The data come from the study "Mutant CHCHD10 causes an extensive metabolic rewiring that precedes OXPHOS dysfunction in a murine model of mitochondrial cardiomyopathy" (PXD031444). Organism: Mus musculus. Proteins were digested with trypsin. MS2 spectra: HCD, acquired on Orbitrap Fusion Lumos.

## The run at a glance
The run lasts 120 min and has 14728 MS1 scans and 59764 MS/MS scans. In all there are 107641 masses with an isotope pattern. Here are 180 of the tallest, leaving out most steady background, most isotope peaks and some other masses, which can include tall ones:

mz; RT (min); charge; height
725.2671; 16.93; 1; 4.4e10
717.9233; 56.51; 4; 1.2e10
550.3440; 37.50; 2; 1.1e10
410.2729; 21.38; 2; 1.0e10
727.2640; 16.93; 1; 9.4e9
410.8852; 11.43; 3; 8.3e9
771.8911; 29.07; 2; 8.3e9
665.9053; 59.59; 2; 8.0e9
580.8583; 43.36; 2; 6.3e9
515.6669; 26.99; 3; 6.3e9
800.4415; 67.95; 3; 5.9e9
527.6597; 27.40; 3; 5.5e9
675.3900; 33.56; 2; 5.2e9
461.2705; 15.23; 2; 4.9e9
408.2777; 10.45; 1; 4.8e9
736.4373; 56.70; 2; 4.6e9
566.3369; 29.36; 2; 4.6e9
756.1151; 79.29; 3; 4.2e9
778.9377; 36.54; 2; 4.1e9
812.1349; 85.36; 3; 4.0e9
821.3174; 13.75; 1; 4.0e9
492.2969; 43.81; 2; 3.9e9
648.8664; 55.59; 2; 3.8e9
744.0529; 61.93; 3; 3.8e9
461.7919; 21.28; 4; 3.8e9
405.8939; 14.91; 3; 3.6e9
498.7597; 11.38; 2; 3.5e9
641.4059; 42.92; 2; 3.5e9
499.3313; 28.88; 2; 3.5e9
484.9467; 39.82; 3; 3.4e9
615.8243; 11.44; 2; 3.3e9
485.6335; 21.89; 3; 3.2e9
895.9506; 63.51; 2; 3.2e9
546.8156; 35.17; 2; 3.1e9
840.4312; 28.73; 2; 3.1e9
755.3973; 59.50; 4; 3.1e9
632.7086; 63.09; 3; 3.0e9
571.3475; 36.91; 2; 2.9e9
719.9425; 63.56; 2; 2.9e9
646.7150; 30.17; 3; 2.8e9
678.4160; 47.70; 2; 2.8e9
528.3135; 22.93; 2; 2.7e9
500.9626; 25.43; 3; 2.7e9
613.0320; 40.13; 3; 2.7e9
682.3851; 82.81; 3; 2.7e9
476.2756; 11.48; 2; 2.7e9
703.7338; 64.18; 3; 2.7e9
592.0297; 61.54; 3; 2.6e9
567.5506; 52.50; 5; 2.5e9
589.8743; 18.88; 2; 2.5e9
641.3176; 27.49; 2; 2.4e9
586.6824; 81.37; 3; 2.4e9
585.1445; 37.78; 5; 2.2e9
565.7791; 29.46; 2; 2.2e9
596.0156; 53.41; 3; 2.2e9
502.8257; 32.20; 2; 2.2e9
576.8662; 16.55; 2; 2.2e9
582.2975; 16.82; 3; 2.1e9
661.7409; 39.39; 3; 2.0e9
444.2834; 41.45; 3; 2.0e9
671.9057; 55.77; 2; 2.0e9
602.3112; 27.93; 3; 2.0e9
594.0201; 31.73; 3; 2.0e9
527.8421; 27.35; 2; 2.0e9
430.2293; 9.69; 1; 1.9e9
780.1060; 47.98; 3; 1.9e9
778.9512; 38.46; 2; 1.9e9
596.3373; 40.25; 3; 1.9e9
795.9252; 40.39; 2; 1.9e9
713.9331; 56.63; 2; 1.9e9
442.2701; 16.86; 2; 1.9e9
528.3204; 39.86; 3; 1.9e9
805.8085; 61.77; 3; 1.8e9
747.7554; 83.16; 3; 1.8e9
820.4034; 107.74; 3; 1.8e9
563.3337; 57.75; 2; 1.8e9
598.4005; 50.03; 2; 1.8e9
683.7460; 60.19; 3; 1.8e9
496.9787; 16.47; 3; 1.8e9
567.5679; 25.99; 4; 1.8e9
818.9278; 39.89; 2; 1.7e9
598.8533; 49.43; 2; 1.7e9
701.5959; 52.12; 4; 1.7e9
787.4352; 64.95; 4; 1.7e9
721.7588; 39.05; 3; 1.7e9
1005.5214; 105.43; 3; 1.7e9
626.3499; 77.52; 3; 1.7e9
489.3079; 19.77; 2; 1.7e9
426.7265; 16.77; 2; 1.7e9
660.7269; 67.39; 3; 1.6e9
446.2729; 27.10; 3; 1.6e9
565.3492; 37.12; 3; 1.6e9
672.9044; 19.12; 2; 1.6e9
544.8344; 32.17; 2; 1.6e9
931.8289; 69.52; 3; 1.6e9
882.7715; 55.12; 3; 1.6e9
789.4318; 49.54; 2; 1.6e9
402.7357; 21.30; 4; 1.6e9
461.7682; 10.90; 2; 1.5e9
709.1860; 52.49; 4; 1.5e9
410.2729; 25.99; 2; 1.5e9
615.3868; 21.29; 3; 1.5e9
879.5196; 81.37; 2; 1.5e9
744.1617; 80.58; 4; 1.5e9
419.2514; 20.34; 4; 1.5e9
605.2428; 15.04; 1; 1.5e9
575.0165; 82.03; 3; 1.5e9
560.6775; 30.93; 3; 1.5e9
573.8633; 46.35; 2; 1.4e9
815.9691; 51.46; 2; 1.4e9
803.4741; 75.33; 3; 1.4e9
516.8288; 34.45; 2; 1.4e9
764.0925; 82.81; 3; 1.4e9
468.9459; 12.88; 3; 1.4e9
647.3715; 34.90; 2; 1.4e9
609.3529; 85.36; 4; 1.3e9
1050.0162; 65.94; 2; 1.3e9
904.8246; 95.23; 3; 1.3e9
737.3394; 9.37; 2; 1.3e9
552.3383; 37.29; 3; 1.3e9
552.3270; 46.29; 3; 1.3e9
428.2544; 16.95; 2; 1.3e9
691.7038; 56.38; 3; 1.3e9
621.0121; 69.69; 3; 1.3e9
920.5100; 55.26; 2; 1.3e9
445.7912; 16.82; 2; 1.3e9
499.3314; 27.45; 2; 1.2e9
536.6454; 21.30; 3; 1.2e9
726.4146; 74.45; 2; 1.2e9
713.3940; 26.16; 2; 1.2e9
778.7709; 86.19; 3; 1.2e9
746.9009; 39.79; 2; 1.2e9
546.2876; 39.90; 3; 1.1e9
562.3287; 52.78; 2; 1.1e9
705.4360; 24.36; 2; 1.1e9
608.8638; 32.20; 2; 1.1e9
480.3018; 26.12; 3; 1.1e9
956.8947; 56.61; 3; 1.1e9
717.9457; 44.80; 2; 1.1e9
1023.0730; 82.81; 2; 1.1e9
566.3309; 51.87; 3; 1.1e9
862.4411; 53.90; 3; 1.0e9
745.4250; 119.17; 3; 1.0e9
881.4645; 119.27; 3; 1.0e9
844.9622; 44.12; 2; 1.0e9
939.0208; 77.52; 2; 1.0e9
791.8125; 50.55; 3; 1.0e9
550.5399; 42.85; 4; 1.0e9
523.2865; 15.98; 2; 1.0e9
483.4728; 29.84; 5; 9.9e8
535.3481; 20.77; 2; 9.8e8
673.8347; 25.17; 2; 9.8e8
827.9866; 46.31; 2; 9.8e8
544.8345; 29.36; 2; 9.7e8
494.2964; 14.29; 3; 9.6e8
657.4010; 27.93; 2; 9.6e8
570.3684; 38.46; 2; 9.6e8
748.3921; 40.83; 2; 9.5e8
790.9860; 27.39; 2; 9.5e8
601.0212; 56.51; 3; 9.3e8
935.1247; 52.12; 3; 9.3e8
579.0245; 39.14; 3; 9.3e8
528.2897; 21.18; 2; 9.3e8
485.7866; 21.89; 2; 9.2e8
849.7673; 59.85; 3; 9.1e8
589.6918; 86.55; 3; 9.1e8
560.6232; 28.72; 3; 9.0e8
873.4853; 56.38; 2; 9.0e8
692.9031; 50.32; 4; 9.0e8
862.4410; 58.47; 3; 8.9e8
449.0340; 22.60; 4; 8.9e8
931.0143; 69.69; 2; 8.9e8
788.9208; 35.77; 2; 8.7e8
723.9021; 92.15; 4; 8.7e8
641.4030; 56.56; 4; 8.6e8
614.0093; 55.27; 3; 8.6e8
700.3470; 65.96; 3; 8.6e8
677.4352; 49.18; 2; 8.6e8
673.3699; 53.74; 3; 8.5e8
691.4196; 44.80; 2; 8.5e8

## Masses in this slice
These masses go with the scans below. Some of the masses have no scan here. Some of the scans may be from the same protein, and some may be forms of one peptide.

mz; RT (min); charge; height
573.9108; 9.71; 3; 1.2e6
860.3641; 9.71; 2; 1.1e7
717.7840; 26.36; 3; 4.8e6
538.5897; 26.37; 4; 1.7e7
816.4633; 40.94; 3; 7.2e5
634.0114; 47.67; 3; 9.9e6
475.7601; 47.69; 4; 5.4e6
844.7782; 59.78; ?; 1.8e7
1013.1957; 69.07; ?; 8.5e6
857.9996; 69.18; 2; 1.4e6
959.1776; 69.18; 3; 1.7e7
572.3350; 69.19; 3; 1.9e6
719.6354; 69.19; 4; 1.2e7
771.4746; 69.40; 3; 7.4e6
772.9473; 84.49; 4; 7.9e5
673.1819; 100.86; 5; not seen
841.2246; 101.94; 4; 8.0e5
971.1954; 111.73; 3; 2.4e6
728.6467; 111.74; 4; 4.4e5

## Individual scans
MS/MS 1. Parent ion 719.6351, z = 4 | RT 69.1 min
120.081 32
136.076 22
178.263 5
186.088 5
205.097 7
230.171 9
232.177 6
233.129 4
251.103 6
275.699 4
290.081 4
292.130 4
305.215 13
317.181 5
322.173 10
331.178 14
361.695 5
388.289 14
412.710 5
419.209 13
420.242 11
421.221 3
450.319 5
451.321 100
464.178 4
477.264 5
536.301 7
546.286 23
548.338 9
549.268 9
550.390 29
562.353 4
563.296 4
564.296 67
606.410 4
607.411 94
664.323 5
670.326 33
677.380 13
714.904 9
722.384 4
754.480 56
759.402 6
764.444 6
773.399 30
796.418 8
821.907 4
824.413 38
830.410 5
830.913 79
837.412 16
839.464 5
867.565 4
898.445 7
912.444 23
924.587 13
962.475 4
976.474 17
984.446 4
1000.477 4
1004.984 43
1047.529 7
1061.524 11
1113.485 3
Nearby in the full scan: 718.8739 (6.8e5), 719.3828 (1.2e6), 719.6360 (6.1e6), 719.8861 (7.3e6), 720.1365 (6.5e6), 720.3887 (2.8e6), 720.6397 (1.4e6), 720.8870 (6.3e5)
Match: [+304.2071]-DGSPYC[+57.0215]EK[+304.2071]DYQGLFGVK[+304.2071]
How sure: secure
From: Actin-binding LIM protein 1 (Ablim1, Q8K4G5)
Peak labels: imm(F) (120.081), imm(Y) (136.076), int QG (186.088), int FG (205.097), y2++ (275.699), int C[+57.0215]E (290.081), int YQ (292.130), tag ion (305.215), b1+ (420.242), y1+ (451.321), int DYQG (464.178), b2+ (477.264), a3+ (536.301), b3-H2O+ (546.286), int K[+304.2071]D (548.338), y2+ (550.390), int EK[+304.2071] (562.353), b3+ (564.296), y3+ (607.411), int EK[+304.2071]D (677.380), int C[+57.0215]EK[+304.2071] (722.384), y4+ (754.480), b8++ (773.399), a5+ (796.418), b9-H2O++ (821.907), b5+ (824.413), b9++ (830.913), int C[+57.0215]EK[+304.2071]D (837.412), int K[+304.2071]DYQ (839.464), y5+ (867.565), b10++ (912.444), y6+ (924.587), b11++ (976.474), b6+ (984.446), b12++ (1004.984), b13++ (1061.524), b7+ (1113.485)

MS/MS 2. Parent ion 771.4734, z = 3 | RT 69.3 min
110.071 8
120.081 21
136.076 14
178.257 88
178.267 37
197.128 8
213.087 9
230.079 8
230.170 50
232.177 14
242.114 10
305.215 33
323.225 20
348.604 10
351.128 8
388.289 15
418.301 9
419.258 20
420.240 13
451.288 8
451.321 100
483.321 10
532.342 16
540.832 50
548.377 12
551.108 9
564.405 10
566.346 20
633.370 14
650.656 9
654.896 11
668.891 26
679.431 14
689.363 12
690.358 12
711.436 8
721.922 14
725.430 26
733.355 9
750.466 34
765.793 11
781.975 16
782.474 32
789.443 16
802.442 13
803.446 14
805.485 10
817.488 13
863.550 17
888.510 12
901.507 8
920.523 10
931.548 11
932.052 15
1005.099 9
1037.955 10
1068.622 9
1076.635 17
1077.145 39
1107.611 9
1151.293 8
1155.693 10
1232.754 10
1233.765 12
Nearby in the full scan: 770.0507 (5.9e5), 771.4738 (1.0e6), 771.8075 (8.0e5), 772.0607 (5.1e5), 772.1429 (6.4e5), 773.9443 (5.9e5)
Match: [+304.2071]-DIK[+304.2071]N[+0.9840]GQALLALDK[+304.2071]
How sure: secure
From: Actin-binding LIM protein 1 (Ablim1, Q8K4G5)
Peak labels: tag ion (305.215), b1+ (420.240), y1+ (451.321), b3++ (483.321), b4++ (540.832), y2+ (566.346), b6++ (633.370), b7++ (668.891), y3+ (679.431), b8++ (725.430), y4+ (750.466), parent-NH3+++ (765.793), b9++ (781.975), b10++ (817.488), y5+ (863.550), b12++ (931.548), b12++ isotope (932.052), y9+ (1232.754), y9+ isotope (1233.765)

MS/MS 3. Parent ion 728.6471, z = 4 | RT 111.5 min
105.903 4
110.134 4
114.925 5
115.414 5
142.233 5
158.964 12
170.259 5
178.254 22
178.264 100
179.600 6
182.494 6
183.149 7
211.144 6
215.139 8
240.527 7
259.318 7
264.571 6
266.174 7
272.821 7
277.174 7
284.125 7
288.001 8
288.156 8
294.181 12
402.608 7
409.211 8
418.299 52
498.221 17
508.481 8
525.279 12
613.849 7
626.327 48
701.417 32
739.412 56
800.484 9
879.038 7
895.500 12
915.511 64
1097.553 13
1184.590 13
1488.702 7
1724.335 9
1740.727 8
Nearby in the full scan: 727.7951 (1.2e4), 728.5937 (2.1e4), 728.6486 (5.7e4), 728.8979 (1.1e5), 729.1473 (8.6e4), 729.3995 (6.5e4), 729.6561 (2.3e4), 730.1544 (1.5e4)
Match: [+304.2071]-IPADVDPLTITSSLSSDGVLTVN[-17.0265]GPR
How sure: outside chance
From: Alpha-crystallin B chain (Cryab, P23927), if the peptide is right
Peak labels: int PL-CO (183.149), int PL (211.144), int LT (215.139), int PAD (284.125), int SSL (288.156), b1+ (418.299), int PADVD (498.221), y5+ (525.279), y6+ (626.327), b4+ (701.417), y7+ (739.412), b5+ (800.484), y9+ (895.500), b6+ (915.511), y11+ (1097.553), y12+ (1184.590)

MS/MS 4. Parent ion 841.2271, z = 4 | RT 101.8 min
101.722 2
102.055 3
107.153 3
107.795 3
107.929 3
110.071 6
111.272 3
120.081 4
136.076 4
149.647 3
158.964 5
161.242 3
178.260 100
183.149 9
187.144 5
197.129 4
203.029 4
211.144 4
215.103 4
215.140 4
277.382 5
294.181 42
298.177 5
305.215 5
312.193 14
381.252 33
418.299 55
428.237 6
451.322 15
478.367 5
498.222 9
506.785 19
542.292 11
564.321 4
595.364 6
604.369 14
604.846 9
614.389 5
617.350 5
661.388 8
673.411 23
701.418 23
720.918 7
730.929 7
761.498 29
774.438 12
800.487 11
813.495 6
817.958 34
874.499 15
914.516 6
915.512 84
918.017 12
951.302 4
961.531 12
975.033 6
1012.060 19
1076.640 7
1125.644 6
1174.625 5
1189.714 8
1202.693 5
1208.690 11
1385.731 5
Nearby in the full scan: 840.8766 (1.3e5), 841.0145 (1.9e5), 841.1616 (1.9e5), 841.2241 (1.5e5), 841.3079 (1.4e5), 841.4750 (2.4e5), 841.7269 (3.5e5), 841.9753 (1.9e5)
Match: [+304.2071]-IPADVDPLTITSSLSSDGVLTVN[+0.9840]GPRK[+304.2071]
How sure: secure
From: Alpha-crystallin B chain (Cryab, P23927)
Peak labels: int PL-CO (183.149), int LT-CO (187.144), int LT-H2O (197.129), int PL (211.144), int DV (215.103), int LT (215.140), int PLT-H2O (294.181), tag ion (305.215), int PLT (312.193), y4++ (381.252), b1+ (418.299), y1+ (451.322), int PADVD (498.222), y8++ (595.364), y10++ (673.411), b4+ (701.418), y11++ (730.929), y4+ (761.498), y12++ (774.438), b5+ (800.487), y13++ (817.958), y14++ (874.499), b6+ (915.512), y15++ (918.017), y16++ (961.531), y17++ (1012.060), y7+ (1076.640), b8+ (1125.644), y8+ (1189.714), b9-H2O+ (1208.690)

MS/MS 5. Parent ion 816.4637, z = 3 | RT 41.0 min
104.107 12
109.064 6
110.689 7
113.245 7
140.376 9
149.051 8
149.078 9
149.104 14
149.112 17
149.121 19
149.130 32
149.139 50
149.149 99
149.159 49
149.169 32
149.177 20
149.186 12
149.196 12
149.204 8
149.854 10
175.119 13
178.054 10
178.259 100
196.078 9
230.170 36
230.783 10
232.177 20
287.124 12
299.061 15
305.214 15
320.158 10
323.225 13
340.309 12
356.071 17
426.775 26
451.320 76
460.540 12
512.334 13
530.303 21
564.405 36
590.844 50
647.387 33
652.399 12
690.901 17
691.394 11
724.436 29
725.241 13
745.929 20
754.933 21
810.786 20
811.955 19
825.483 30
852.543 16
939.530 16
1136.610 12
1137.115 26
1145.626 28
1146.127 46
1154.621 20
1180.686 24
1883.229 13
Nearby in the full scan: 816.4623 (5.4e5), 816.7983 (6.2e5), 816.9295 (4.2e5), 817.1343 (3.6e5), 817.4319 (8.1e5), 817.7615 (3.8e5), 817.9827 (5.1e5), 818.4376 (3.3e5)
Match: [+304.2071]-K[+304.2071]DAQELSQNTC[+57.0215]IK[+304.2071]
How sure: secure
From: Nucleolar RNA helicase 2 (Ddx21, Q9JIK5)
Peak labels: tag ion (305.214), b2++ (426.775), y1+ (451.320), y2+ (564.405), b5++ (590.844), b6++ (647.387), b7++ (690.901), y3+ (724.436), b8-H2O++ (745.929), b8++ (754.933), parent-NH3+++ (810.786), b9++ (811.955), y4+ (825.483), b2+ (852.543), y5+ (939.530), y7-H2O+ (1136.610), y7+ (1154.621), b5+ (1180.686)

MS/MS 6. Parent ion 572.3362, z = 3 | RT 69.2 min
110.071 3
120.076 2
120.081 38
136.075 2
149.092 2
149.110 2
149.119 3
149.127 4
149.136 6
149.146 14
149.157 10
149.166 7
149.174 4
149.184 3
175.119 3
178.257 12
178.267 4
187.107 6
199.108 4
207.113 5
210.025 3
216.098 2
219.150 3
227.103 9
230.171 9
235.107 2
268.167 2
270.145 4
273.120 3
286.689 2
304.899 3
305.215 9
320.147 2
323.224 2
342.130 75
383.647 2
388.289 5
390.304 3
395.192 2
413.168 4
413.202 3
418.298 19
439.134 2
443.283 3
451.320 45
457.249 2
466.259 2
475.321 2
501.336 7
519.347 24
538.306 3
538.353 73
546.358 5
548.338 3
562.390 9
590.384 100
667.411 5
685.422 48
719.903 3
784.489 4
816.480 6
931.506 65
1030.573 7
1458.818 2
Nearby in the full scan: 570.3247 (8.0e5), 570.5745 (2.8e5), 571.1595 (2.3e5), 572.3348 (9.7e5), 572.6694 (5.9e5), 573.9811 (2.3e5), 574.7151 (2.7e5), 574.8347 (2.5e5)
Match: [+304.2071]-LTAPEDVFSK[+304.2071]
How sure: secure
From: MKIAA0225 protein (Nup205, Q6ZQG1)
Peak labels: imm(F) (120.081), int PE-CO (199.108), int FS-CO (207.113), int PE (227.103), int FS (235.107), int TAP (270.145), tag ion (305.215), int PED (342.130), a1+ (390.304), int APED (413.168), b1+ (418.298), y1+ (451.320), b2-H2O+ (501.336), b2+ (519.347), y2+ (538.353), a3+ (562.390), b3+ (590.384), y3-H2O+ (667.411), y3+ (685.422), y4+ (784.489), b5+ (816.480), b6+ (931.506), b7+ (1030.573)

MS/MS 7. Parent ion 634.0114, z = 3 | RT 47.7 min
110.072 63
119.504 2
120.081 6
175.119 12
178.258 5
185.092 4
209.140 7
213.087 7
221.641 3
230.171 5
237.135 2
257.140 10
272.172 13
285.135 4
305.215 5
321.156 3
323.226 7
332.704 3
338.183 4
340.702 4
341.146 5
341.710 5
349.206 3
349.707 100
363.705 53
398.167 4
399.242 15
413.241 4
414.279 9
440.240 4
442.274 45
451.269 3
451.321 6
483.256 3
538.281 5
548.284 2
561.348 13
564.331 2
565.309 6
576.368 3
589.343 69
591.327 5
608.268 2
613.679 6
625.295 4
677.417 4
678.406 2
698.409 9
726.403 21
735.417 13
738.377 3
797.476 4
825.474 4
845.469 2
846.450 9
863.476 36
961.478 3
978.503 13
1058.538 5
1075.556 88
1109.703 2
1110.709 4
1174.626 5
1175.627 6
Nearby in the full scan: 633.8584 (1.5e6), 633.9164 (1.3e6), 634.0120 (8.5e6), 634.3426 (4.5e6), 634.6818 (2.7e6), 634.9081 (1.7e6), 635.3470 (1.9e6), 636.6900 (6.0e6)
Match: [+304.2071]-HFHVPDQGINIYR
How sure: secure
From: Actin-binding LIM protein 1 (Ablim1, Q8K4G5)
Peak labels: imm(H) (110.072), imm(F) (120.081), y1+ (175.119), int PD-CO (185.092), int HV-CO (209.140), int PD (213.087), b1++ (221.641), int HV (237.135), int FH-CO (257.140), int FH (285.135), tag ion (305.215), y2-NH3+ (321.156), y2+ (338.183), int PDQ (341.146), b3++ (363.705), int PDQG (398.167), b4++ (413.241), a1+ (414.279), b1+ (442.274), y3+ (451.269), y9++ (538.281), y4-NH3+ (548.284), a2+ (561.348), y4+ (565.309), b2+ (589.343), int PDQGIN (625.295), a3+ (698.409), b3+ (726.403), y6+ (735.417), a4+ (797.476), b4+ (825.474), y7-NH3+ (846.450), y7+ (863.476), y8-NH3+ (961.478), y8+ (978.503), y9-NH3+ (1058.538), y9+ (1075.556), y10+ (1174.626), y10+ isotope (1175.627)

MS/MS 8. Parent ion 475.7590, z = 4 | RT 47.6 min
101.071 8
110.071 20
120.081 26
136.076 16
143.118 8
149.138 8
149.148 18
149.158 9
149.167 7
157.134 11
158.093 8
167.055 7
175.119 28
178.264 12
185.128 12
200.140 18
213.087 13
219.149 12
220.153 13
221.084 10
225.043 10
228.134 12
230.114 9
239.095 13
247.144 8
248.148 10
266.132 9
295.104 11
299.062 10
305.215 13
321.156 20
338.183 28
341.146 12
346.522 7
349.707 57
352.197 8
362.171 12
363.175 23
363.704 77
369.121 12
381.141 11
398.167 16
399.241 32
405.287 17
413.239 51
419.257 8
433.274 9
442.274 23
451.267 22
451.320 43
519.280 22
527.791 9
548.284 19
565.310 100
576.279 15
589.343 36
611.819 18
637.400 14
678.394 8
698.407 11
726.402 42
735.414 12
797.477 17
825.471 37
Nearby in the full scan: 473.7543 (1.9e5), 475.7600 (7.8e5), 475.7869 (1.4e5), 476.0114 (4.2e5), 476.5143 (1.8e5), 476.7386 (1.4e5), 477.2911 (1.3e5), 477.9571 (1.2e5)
Same neutral mass as scan 7, at another charge and at about the same time. Recurring here: scan 7's b3++, b4+, b4++, y1+, y2+, y3+, y4+ and y6+.
Match: [+304.2071]-HFHVPDQGINIYR
How sure: secure
From: Actin-binding LIM protein 1 (Ablim1, Q8K4G5)
Peak labels: imm(Q) (101.071), imm(H) (110.071), imm(F) (120.081), imm(Y) (136.076), y1-NH3+ (158.093), y1+ (175.119), int IN-CO (200.140), int PD (213.087), int IN (228.134), tag ion (305.215), y2-NH3+ (321.156), y2+ (338.183), int PDQ (341.146), b6+++ (346.522), b3++ (363.704), int PDQG (398.167), b4++ (413.239), b1+ (442.274), y3+ (451.267), b6++ (519.280), y4-NH3+ (548.284), y4+ (565.310), b2+ (589.343), b8++ (611.819), y5+ (678.394), a3+ (698.407), b3+ (726.402), y6+ (735.414), a4+ (797.477), b4+ (825.471)

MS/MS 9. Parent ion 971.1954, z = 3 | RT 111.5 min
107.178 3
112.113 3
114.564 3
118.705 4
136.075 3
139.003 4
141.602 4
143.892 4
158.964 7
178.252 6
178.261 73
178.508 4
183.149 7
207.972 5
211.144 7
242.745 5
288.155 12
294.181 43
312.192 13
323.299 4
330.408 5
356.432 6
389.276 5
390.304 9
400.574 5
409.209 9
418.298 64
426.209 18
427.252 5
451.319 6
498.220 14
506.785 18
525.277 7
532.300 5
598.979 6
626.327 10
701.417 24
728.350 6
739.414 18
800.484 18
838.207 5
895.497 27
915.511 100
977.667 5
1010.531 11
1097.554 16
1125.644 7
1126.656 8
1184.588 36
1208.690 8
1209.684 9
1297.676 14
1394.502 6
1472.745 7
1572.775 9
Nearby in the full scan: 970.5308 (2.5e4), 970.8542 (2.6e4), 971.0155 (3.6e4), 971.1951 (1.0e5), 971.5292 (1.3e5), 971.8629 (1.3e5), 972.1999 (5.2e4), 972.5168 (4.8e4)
Relative to scan 4, this peptide measures about 450.31 Da lighter. Recurring here: that scan's b1+, b4+, b5+, b6+ and b8+. Shifted by that mass: scan 4's y7+ to 626.327 (y6+ here), y8+ to 739.414 (y7+ here).
Match: [+304.2071]-IPADVDPLTITSSLSSDGVLTVN[-17.0265]GPR
How sure: favoured
From: Alpha-crystallin B chain (Cryab, P23927), if the peptide is right
Peak labels: int PL-CO (183.149), int PL (211.144), int SSL (288.155), int PLT-H2O (294.181), int PLT (312.192), a1+ (390.304), b1+ (418.298), y4+ (426.209), int PADVD (498.220), y5+ (525.277), y6+ (626.327), b4+ (701.417), y7+ (739.414), b5+ (800.484), y9+ (895.497), b6+ (915.511), y10+ (1010.531), y11+ (1097.554), b8+ (1125.644), b8+ isotope (1126.656), y12+ (1184.588), b9-H2O+ (1208.690), b9-H2O+ isotope (1209.684), y13+ (1297.676), y16+ (1572.775)

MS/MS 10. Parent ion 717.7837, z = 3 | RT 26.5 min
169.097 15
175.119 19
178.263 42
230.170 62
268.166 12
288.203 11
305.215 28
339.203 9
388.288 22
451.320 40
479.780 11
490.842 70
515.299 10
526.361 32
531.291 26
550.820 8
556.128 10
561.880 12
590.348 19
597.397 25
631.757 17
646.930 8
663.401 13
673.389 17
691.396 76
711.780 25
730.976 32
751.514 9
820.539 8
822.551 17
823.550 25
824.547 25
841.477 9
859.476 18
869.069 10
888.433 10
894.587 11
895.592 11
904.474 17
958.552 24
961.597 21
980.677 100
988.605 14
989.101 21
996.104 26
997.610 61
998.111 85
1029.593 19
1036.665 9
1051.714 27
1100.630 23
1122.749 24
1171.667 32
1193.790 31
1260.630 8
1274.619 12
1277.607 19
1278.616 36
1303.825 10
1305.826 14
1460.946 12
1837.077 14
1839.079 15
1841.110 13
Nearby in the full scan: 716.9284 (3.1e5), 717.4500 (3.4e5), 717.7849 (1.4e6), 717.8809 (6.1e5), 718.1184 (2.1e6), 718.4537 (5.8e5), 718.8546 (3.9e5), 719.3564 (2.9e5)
Match: EEK[+304.2071]PAVAAAPK[+304.2071]K[+304.2071]
How sure: secure
From: Alpha-crystallin B chain (Cryab, P23927)
Peak labels: int PA (169.097), int PAV (268.166), tag ion (305.215), int PAVA (339.203), y1+ (451.320), b6++ (479.780), y3++ (490.842), b7++ (515.299), y4++ (526.361), b8++ (550.820), y5++ (561.880), y6++ (597.397), y10+++ (631.757), y7++ (646.930), a3+ (663.401), b3-H2O+ (673.389), b3+ (691.396), parent-H2O+++ (711.780), y9++ (730.976), b5-H2O+ (841.477), b6+ (958.552), y3+ (980.677), b7+ (1029.593), y4+ (1051.714), b8+ (1100.630), y5+ (1122.749), b9+ (1171.667), y6+ (1193.790), y9+ (1460.946)

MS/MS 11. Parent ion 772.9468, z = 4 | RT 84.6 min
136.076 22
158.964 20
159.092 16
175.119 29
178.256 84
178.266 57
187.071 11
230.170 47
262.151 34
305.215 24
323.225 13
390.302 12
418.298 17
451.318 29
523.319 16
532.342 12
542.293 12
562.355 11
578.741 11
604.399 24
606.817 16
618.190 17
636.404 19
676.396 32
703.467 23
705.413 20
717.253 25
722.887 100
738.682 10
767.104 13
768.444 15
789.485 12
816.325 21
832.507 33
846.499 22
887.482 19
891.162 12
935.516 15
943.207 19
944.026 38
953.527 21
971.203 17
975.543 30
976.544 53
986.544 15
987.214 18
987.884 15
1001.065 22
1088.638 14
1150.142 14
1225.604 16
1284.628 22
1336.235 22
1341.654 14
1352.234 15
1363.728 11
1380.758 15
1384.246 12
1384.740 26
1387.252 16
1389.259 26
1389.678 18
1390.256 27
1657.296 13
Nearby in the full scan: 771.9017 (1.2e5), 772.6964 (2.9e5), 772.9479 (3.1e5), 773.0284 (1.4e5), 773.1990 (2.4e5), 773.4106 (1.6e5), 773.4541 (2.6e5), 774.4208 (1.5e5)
Match: [+304.2071]-LNSGLGQ[+0.9840]LILK[+304.2071]EEMEK[+304.2071]ESR with an M+1 precursor
How sure: probable
From: Actin-binding LIM protein 1 (Ablim1, Q8K4G5)
Peak labels: y1+ (175.119), y2+ (262.151), tag ion (305.215), a1+ (390.302), b1+ (418.298), b2+ (532.342), y6++ (542.293), y7++ (606.817), b4+ (676.396), y14+++ (767.104), parent-NH3++++ (768.444), b5+ (789.485), b6+ (846.499), y9++ (887.482), y5-NH3+ (935.516), y10++ (944.026), b7+ (975.543), b7+ isotope (976.544), b8+ (1088.638), y14++ (1150.142), y8+ (1341.654)

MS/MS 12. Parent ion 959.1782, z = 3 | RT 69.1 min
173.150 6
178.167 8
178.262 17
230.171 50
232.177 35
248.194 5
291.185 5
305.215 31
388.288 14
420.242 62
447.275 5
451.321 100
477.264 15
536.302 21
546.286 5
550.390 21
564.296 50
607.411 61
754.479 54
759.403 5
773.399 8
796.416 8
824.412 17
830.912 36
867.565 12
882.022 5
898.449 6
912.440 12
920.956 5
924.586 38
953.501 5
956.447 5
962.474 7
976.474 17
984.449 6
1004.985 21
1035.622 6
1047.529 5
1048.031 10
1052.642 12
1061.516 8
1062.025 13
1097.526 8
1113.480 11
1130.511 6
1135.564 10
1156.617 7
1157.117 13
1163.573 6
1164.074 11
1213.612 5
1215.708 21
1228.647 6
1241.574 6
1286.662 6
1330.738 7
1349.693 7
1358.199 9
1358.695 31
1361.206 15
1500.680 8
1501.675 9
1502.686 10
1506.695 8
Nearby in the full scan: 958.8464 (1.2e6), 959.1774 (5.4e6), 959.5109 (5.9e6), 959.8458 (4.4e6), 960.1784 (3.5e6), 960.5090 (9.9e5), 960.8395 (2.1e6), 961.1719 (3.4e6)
The same neutral mass as scan 1, in a different charge state and at about the same time. Recurring here: scan 1's b11++, b12++, y1+, y2+, y3+, y4+, y5+ and y6+.
Match: [+304.2071]-DGSPYC[+57.0215]EK[+304.2071]DYQGLFGVK[+304.2071]
How sure: secure
From: Actin-binding LIM protein 1 (Ablim1, Q8K4G5)
Peak labels: tag ion (305.215), b1+ (420.242), y1+ (451.321), b2+ (477.264), a3+ (536.302), b3-H2O+ (546.286), y2+ (550.390), b3+ (564.296), y3+ (607.411), y4+ (754.479), b8++ (773.399), a5+ (796.416), b5+ (824.412), b9++ (830.912), y5+ (867.565), y10++ (882.022), b10++ (912.440), y6+ (924.586), parent-NH3+++ (953.501), a6+ (956.447), b11++ (976.474), b6+ (984.449), b12++ (1004.985), y7-NH3+ (1035.622), y7+ (1052.642), int PYC[+57.0215]EK[+304.2071]D (1097.526), b7+ (1113.480), y14++ (1156.617), y14++ isotope (1157.117), b15++ (1163.573), b15++ isotope (1164.074), y8+ (1215.708), y16++ (1228.647), y9+ (1330.738)

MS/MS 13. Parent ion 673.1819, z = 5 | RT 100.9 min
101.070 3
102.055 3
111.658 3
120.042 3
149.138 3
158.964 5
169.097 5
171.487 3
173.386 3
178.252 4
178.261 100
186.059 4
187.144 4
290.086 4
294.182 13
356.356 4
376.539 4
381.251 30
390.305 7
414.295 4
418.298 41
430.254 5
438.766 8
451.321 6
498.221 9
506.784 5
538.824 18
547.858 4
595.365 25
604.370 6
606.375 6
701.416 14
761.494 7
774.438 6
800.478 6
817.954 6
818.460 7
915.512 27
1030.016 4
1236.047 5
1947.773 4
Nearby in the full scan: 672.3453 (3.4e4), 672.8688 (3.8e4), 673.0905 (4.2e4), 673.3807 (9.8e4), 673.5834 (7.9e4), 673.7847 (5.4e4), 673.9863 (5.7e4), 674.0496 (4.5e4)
The same neutral mass as scan 4, at another charge. Shared peaks include scan 4's b5+, b6+, y1+, y4+, y4++, y8++, y12++ and y13++.
Match: [+304.2071]-IPADVDPLTITSSLSSDGVLTVN[+0.9840]GPRK[+304.2071]
How sure: probable
From: Alpha-crystallin B chain (Cryab, P23927)
Peak labels: int PA (169.097), y4++ (381.251), a1+ (390.305), b1+ (418.298), y5-NH3++ (430.254), y5++ (438.766), y1+ (451.321), int PADVD (498.221), y7++ (538.824), y8++ (595.365), b4+ (701.416), y4+ (761.494), y12++ (774.438), b5+ (800.478), y13++ (817.954), y13++ isotope (818.460), b6+ (915.512)

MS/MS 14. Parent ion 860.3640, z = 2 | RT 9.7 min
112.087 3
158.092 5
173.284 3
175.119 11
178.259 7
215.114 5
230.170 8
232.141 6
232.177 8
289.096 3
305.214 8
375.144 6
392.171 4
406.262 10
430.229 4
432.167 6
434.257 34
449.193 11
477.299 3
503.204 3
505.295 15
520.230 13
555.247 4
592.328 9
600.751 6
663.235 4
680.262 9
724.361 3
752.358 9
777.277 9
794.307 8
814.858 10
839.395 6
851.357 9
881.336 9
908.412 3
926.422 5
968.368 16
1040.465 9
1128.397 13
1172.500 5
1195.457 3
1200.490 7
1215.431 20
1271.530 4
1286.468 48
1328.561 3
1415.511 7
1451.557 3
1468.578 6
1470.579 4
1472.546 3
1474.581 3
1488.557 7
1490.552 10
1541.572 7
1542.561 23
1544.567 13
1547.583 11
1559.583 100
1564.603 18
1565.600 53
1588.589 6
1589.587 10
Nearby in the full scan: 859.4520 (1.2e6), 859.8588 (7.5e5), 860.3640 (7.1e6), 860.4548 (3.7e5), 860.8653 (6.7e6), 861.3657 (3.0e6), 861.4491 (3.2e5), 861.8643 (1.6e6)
Match: [+304.2071]-EASC[+57.0215]SSNC[+57.0215]AGC[+57.0215]GR
How sure: secure
From: Actin-binding LIM protein 1 (Ablim1, Q8K4G5)
Peak labels: imm(R-NH3) (112.087), y1-NH3+ (158.092), y1+ (175.119), y2-NH3+ (215.114), y2+ (232.141), int C[+57.0215]AG (289.096), tag ion (305.214), y3-NH3+ (375.144), y3+ (392.171), a1+ (406.262), y4-NH3+ (432.167), b1+ (434.257), y4+ (449.193), a2+ (477.299), y5-NH3+ (503.204), b2+ (505.295), y5+ (520.230), b3+ (592.328), y6-NH3+ (663.235), y6+ (680.262), a4+ (724.361), b4+ (752.358), y7-NH3+ (777.277), y7+ (794.307), b5+ (839.395), parent-H2O++ (851.357), y8+ (881.336), b6-H2O+ (908.412), b6+ (926.422), y9+ (968.368), b7+ (1040.465), y10+ (1128.397), a8+ (1172.500), b8+ (1200.490), y11+ (1215.431), b9+ (1271.530), y12+ (1286.468), b10+ (1328.561), b11-H2O+ (1470.579)

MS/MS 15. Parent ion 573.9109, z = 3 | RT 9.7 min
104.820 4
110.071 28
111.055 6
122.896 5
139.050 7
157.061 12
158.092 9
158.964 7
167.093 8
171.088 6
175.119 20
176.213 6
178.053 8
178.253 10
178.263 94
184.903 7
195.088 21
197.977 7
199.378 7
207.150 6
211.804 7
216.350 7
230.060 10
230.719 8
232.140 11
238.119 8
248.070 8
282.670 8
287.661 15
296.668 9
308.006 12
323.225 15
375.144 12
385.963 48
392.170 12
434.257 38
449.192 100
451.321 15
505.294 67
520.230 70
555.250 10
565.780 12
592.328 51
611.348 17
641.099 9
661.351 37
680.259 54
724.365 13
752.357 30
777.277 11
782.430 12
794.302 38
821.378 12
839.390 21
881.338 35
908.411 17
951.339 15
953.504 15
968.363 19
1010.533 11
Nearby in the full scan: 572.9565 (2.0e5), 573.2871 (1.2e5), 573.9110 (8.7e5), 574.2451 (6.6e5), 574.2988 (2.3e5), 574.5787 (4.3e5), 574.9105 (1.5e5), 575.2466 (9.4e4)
The same neutral mass as scan 14, in a different charge state and at about the same time. Shared peaks include that scan's y2+, y3+, y4+, y5+, y6+, y7+, y8+ and y9+.
Match: [+304.2071]-EASC[+57.0215]SSNC[+57.0215]AGC[+57.0215]GR
How sure: secure
From: Actin-binding LIM protein 1 (Ablim1, Q8K4G5)
Peak labels: y1-NH3+ (158.092), y1+ (175.119), int SC[+57.0215]-H2O (230.060), y2+ (232.140), int SC[+57.0215] (248.070), y3-NH3+ (375.144), y3+ (392.170), b1+ (434.257), y4+ (449.192), b2+ (505.294), y5+ (520.230), b3+ (592.328), y6+ (680.259), a4+ (724.365), b4+ (752.357), y7-NH3+ (777.277), y7+ (794.302), b5-H2O+ (821.378), b5+ (839.390), y8+ (881.338), b6-H2O+ (908.411), y9-NH3+ (951.339), y9+ (968.363)

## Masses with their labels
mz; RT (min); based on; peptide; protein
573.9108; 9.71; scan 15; [+304.2071]-EASC[+57.0215]SSNC[+57.0215]AGC[+57.0215]GR; Ablim1
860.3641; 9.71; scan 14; [+304.2071]-EASC[+57.0215]SSNC[+57.0215]AGC[+57.0215]GR; Ablim1
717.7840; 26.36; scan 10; EEK[+304.2071]PAVAAAPK[+304.2071]K[+304.2071]; Cryab
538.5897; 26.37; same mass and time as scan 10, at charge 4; EEK[+304.2071]PAVAAAPK[+304.2071]K[+304.2071]; Cryab
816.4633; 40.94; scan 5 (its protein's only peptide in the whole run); [+304.2071]-K[+304.2071]DAQELSQNTC[+57.0215]IK[+304.2071]; Ddx21 (rests on one peptide)
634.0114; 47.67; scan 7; [+304.2071]-HFHVPDQGINIYR; Ablim1
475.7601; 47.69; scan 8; [+304.2071]-HFHVPDQGINIYR; Ablim1
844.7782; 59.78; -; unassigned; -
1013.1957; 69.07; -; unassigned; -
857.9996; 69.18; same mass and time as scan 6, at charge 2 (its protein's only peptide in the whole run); [+304.2071]-LTAPEDVFSK[+304.2071]; Nup205 (rests on one peptide)
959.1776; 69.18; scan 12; [+304.2071]-DGSPYC[+57.0215]EK[+304.2071]DYQGLFGVK[+304.2071]; Ablim1
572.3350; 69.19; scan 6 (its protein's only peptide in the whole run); [+304.2071]-LTAPEDVFSK[+304.2071]; Nup205 (rests on one peptide)
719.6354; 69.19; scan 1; [+304.2071]-DGSPYC[+57.0215]EK[+304.2071]DYQGLFGVK[+304.2071]; Ablim1
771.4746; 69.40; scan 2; [+304.2071]-DIK[+304.2071]N[+0.9840]GQALLALDK[+304.2071]; Ablim1
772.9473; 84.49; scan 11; [+304.2071]-LNSGLGQ[+0.9840]LILK[+304.2071]EEMEK[+304.2071]ESR with an M+1 precursor; Ablim1
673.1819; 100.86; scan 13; [+304.2071]-IPADVDPLTITSSLSSDGVLTVN[+0.9840]GPRK[+304.2071]; Cryab
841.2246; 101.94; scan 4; [+304.2071]-IPADVDPLTITSSLSSDGVLTVN[+0.9840]GPRK[+304.2071]; Cryab
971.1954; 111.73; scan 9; [+304.2071]-IPADVDPLTITSSLSSDGVLTVN[-17.0265]GPR (uncertain); Cryab, if the peptide is right
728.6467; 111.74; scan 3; [+304.2071]-IPADVDPLTITSSLSSDGVLTVN[-17.0265]GPR (only a guess); Cryab, if the peptide is right

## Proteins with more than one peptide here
- Scans 1, 2, 7, 8, 11, 12, 14 and 15: 5 peptides of Actin-binding LIM protein 1 (Ablim1, Q8K4G5). These scans cover residues 219-244, 268-284, 595-607 and 694-712 of its 861 residues.
- Scans 4, 10 and 13: 2 peptides of Alpha-crystallin B chain (Cryab, P23927). These scans cover residues 124-150 and 164-175 of its 175 residues. Scans 3 and 9 may belong here too.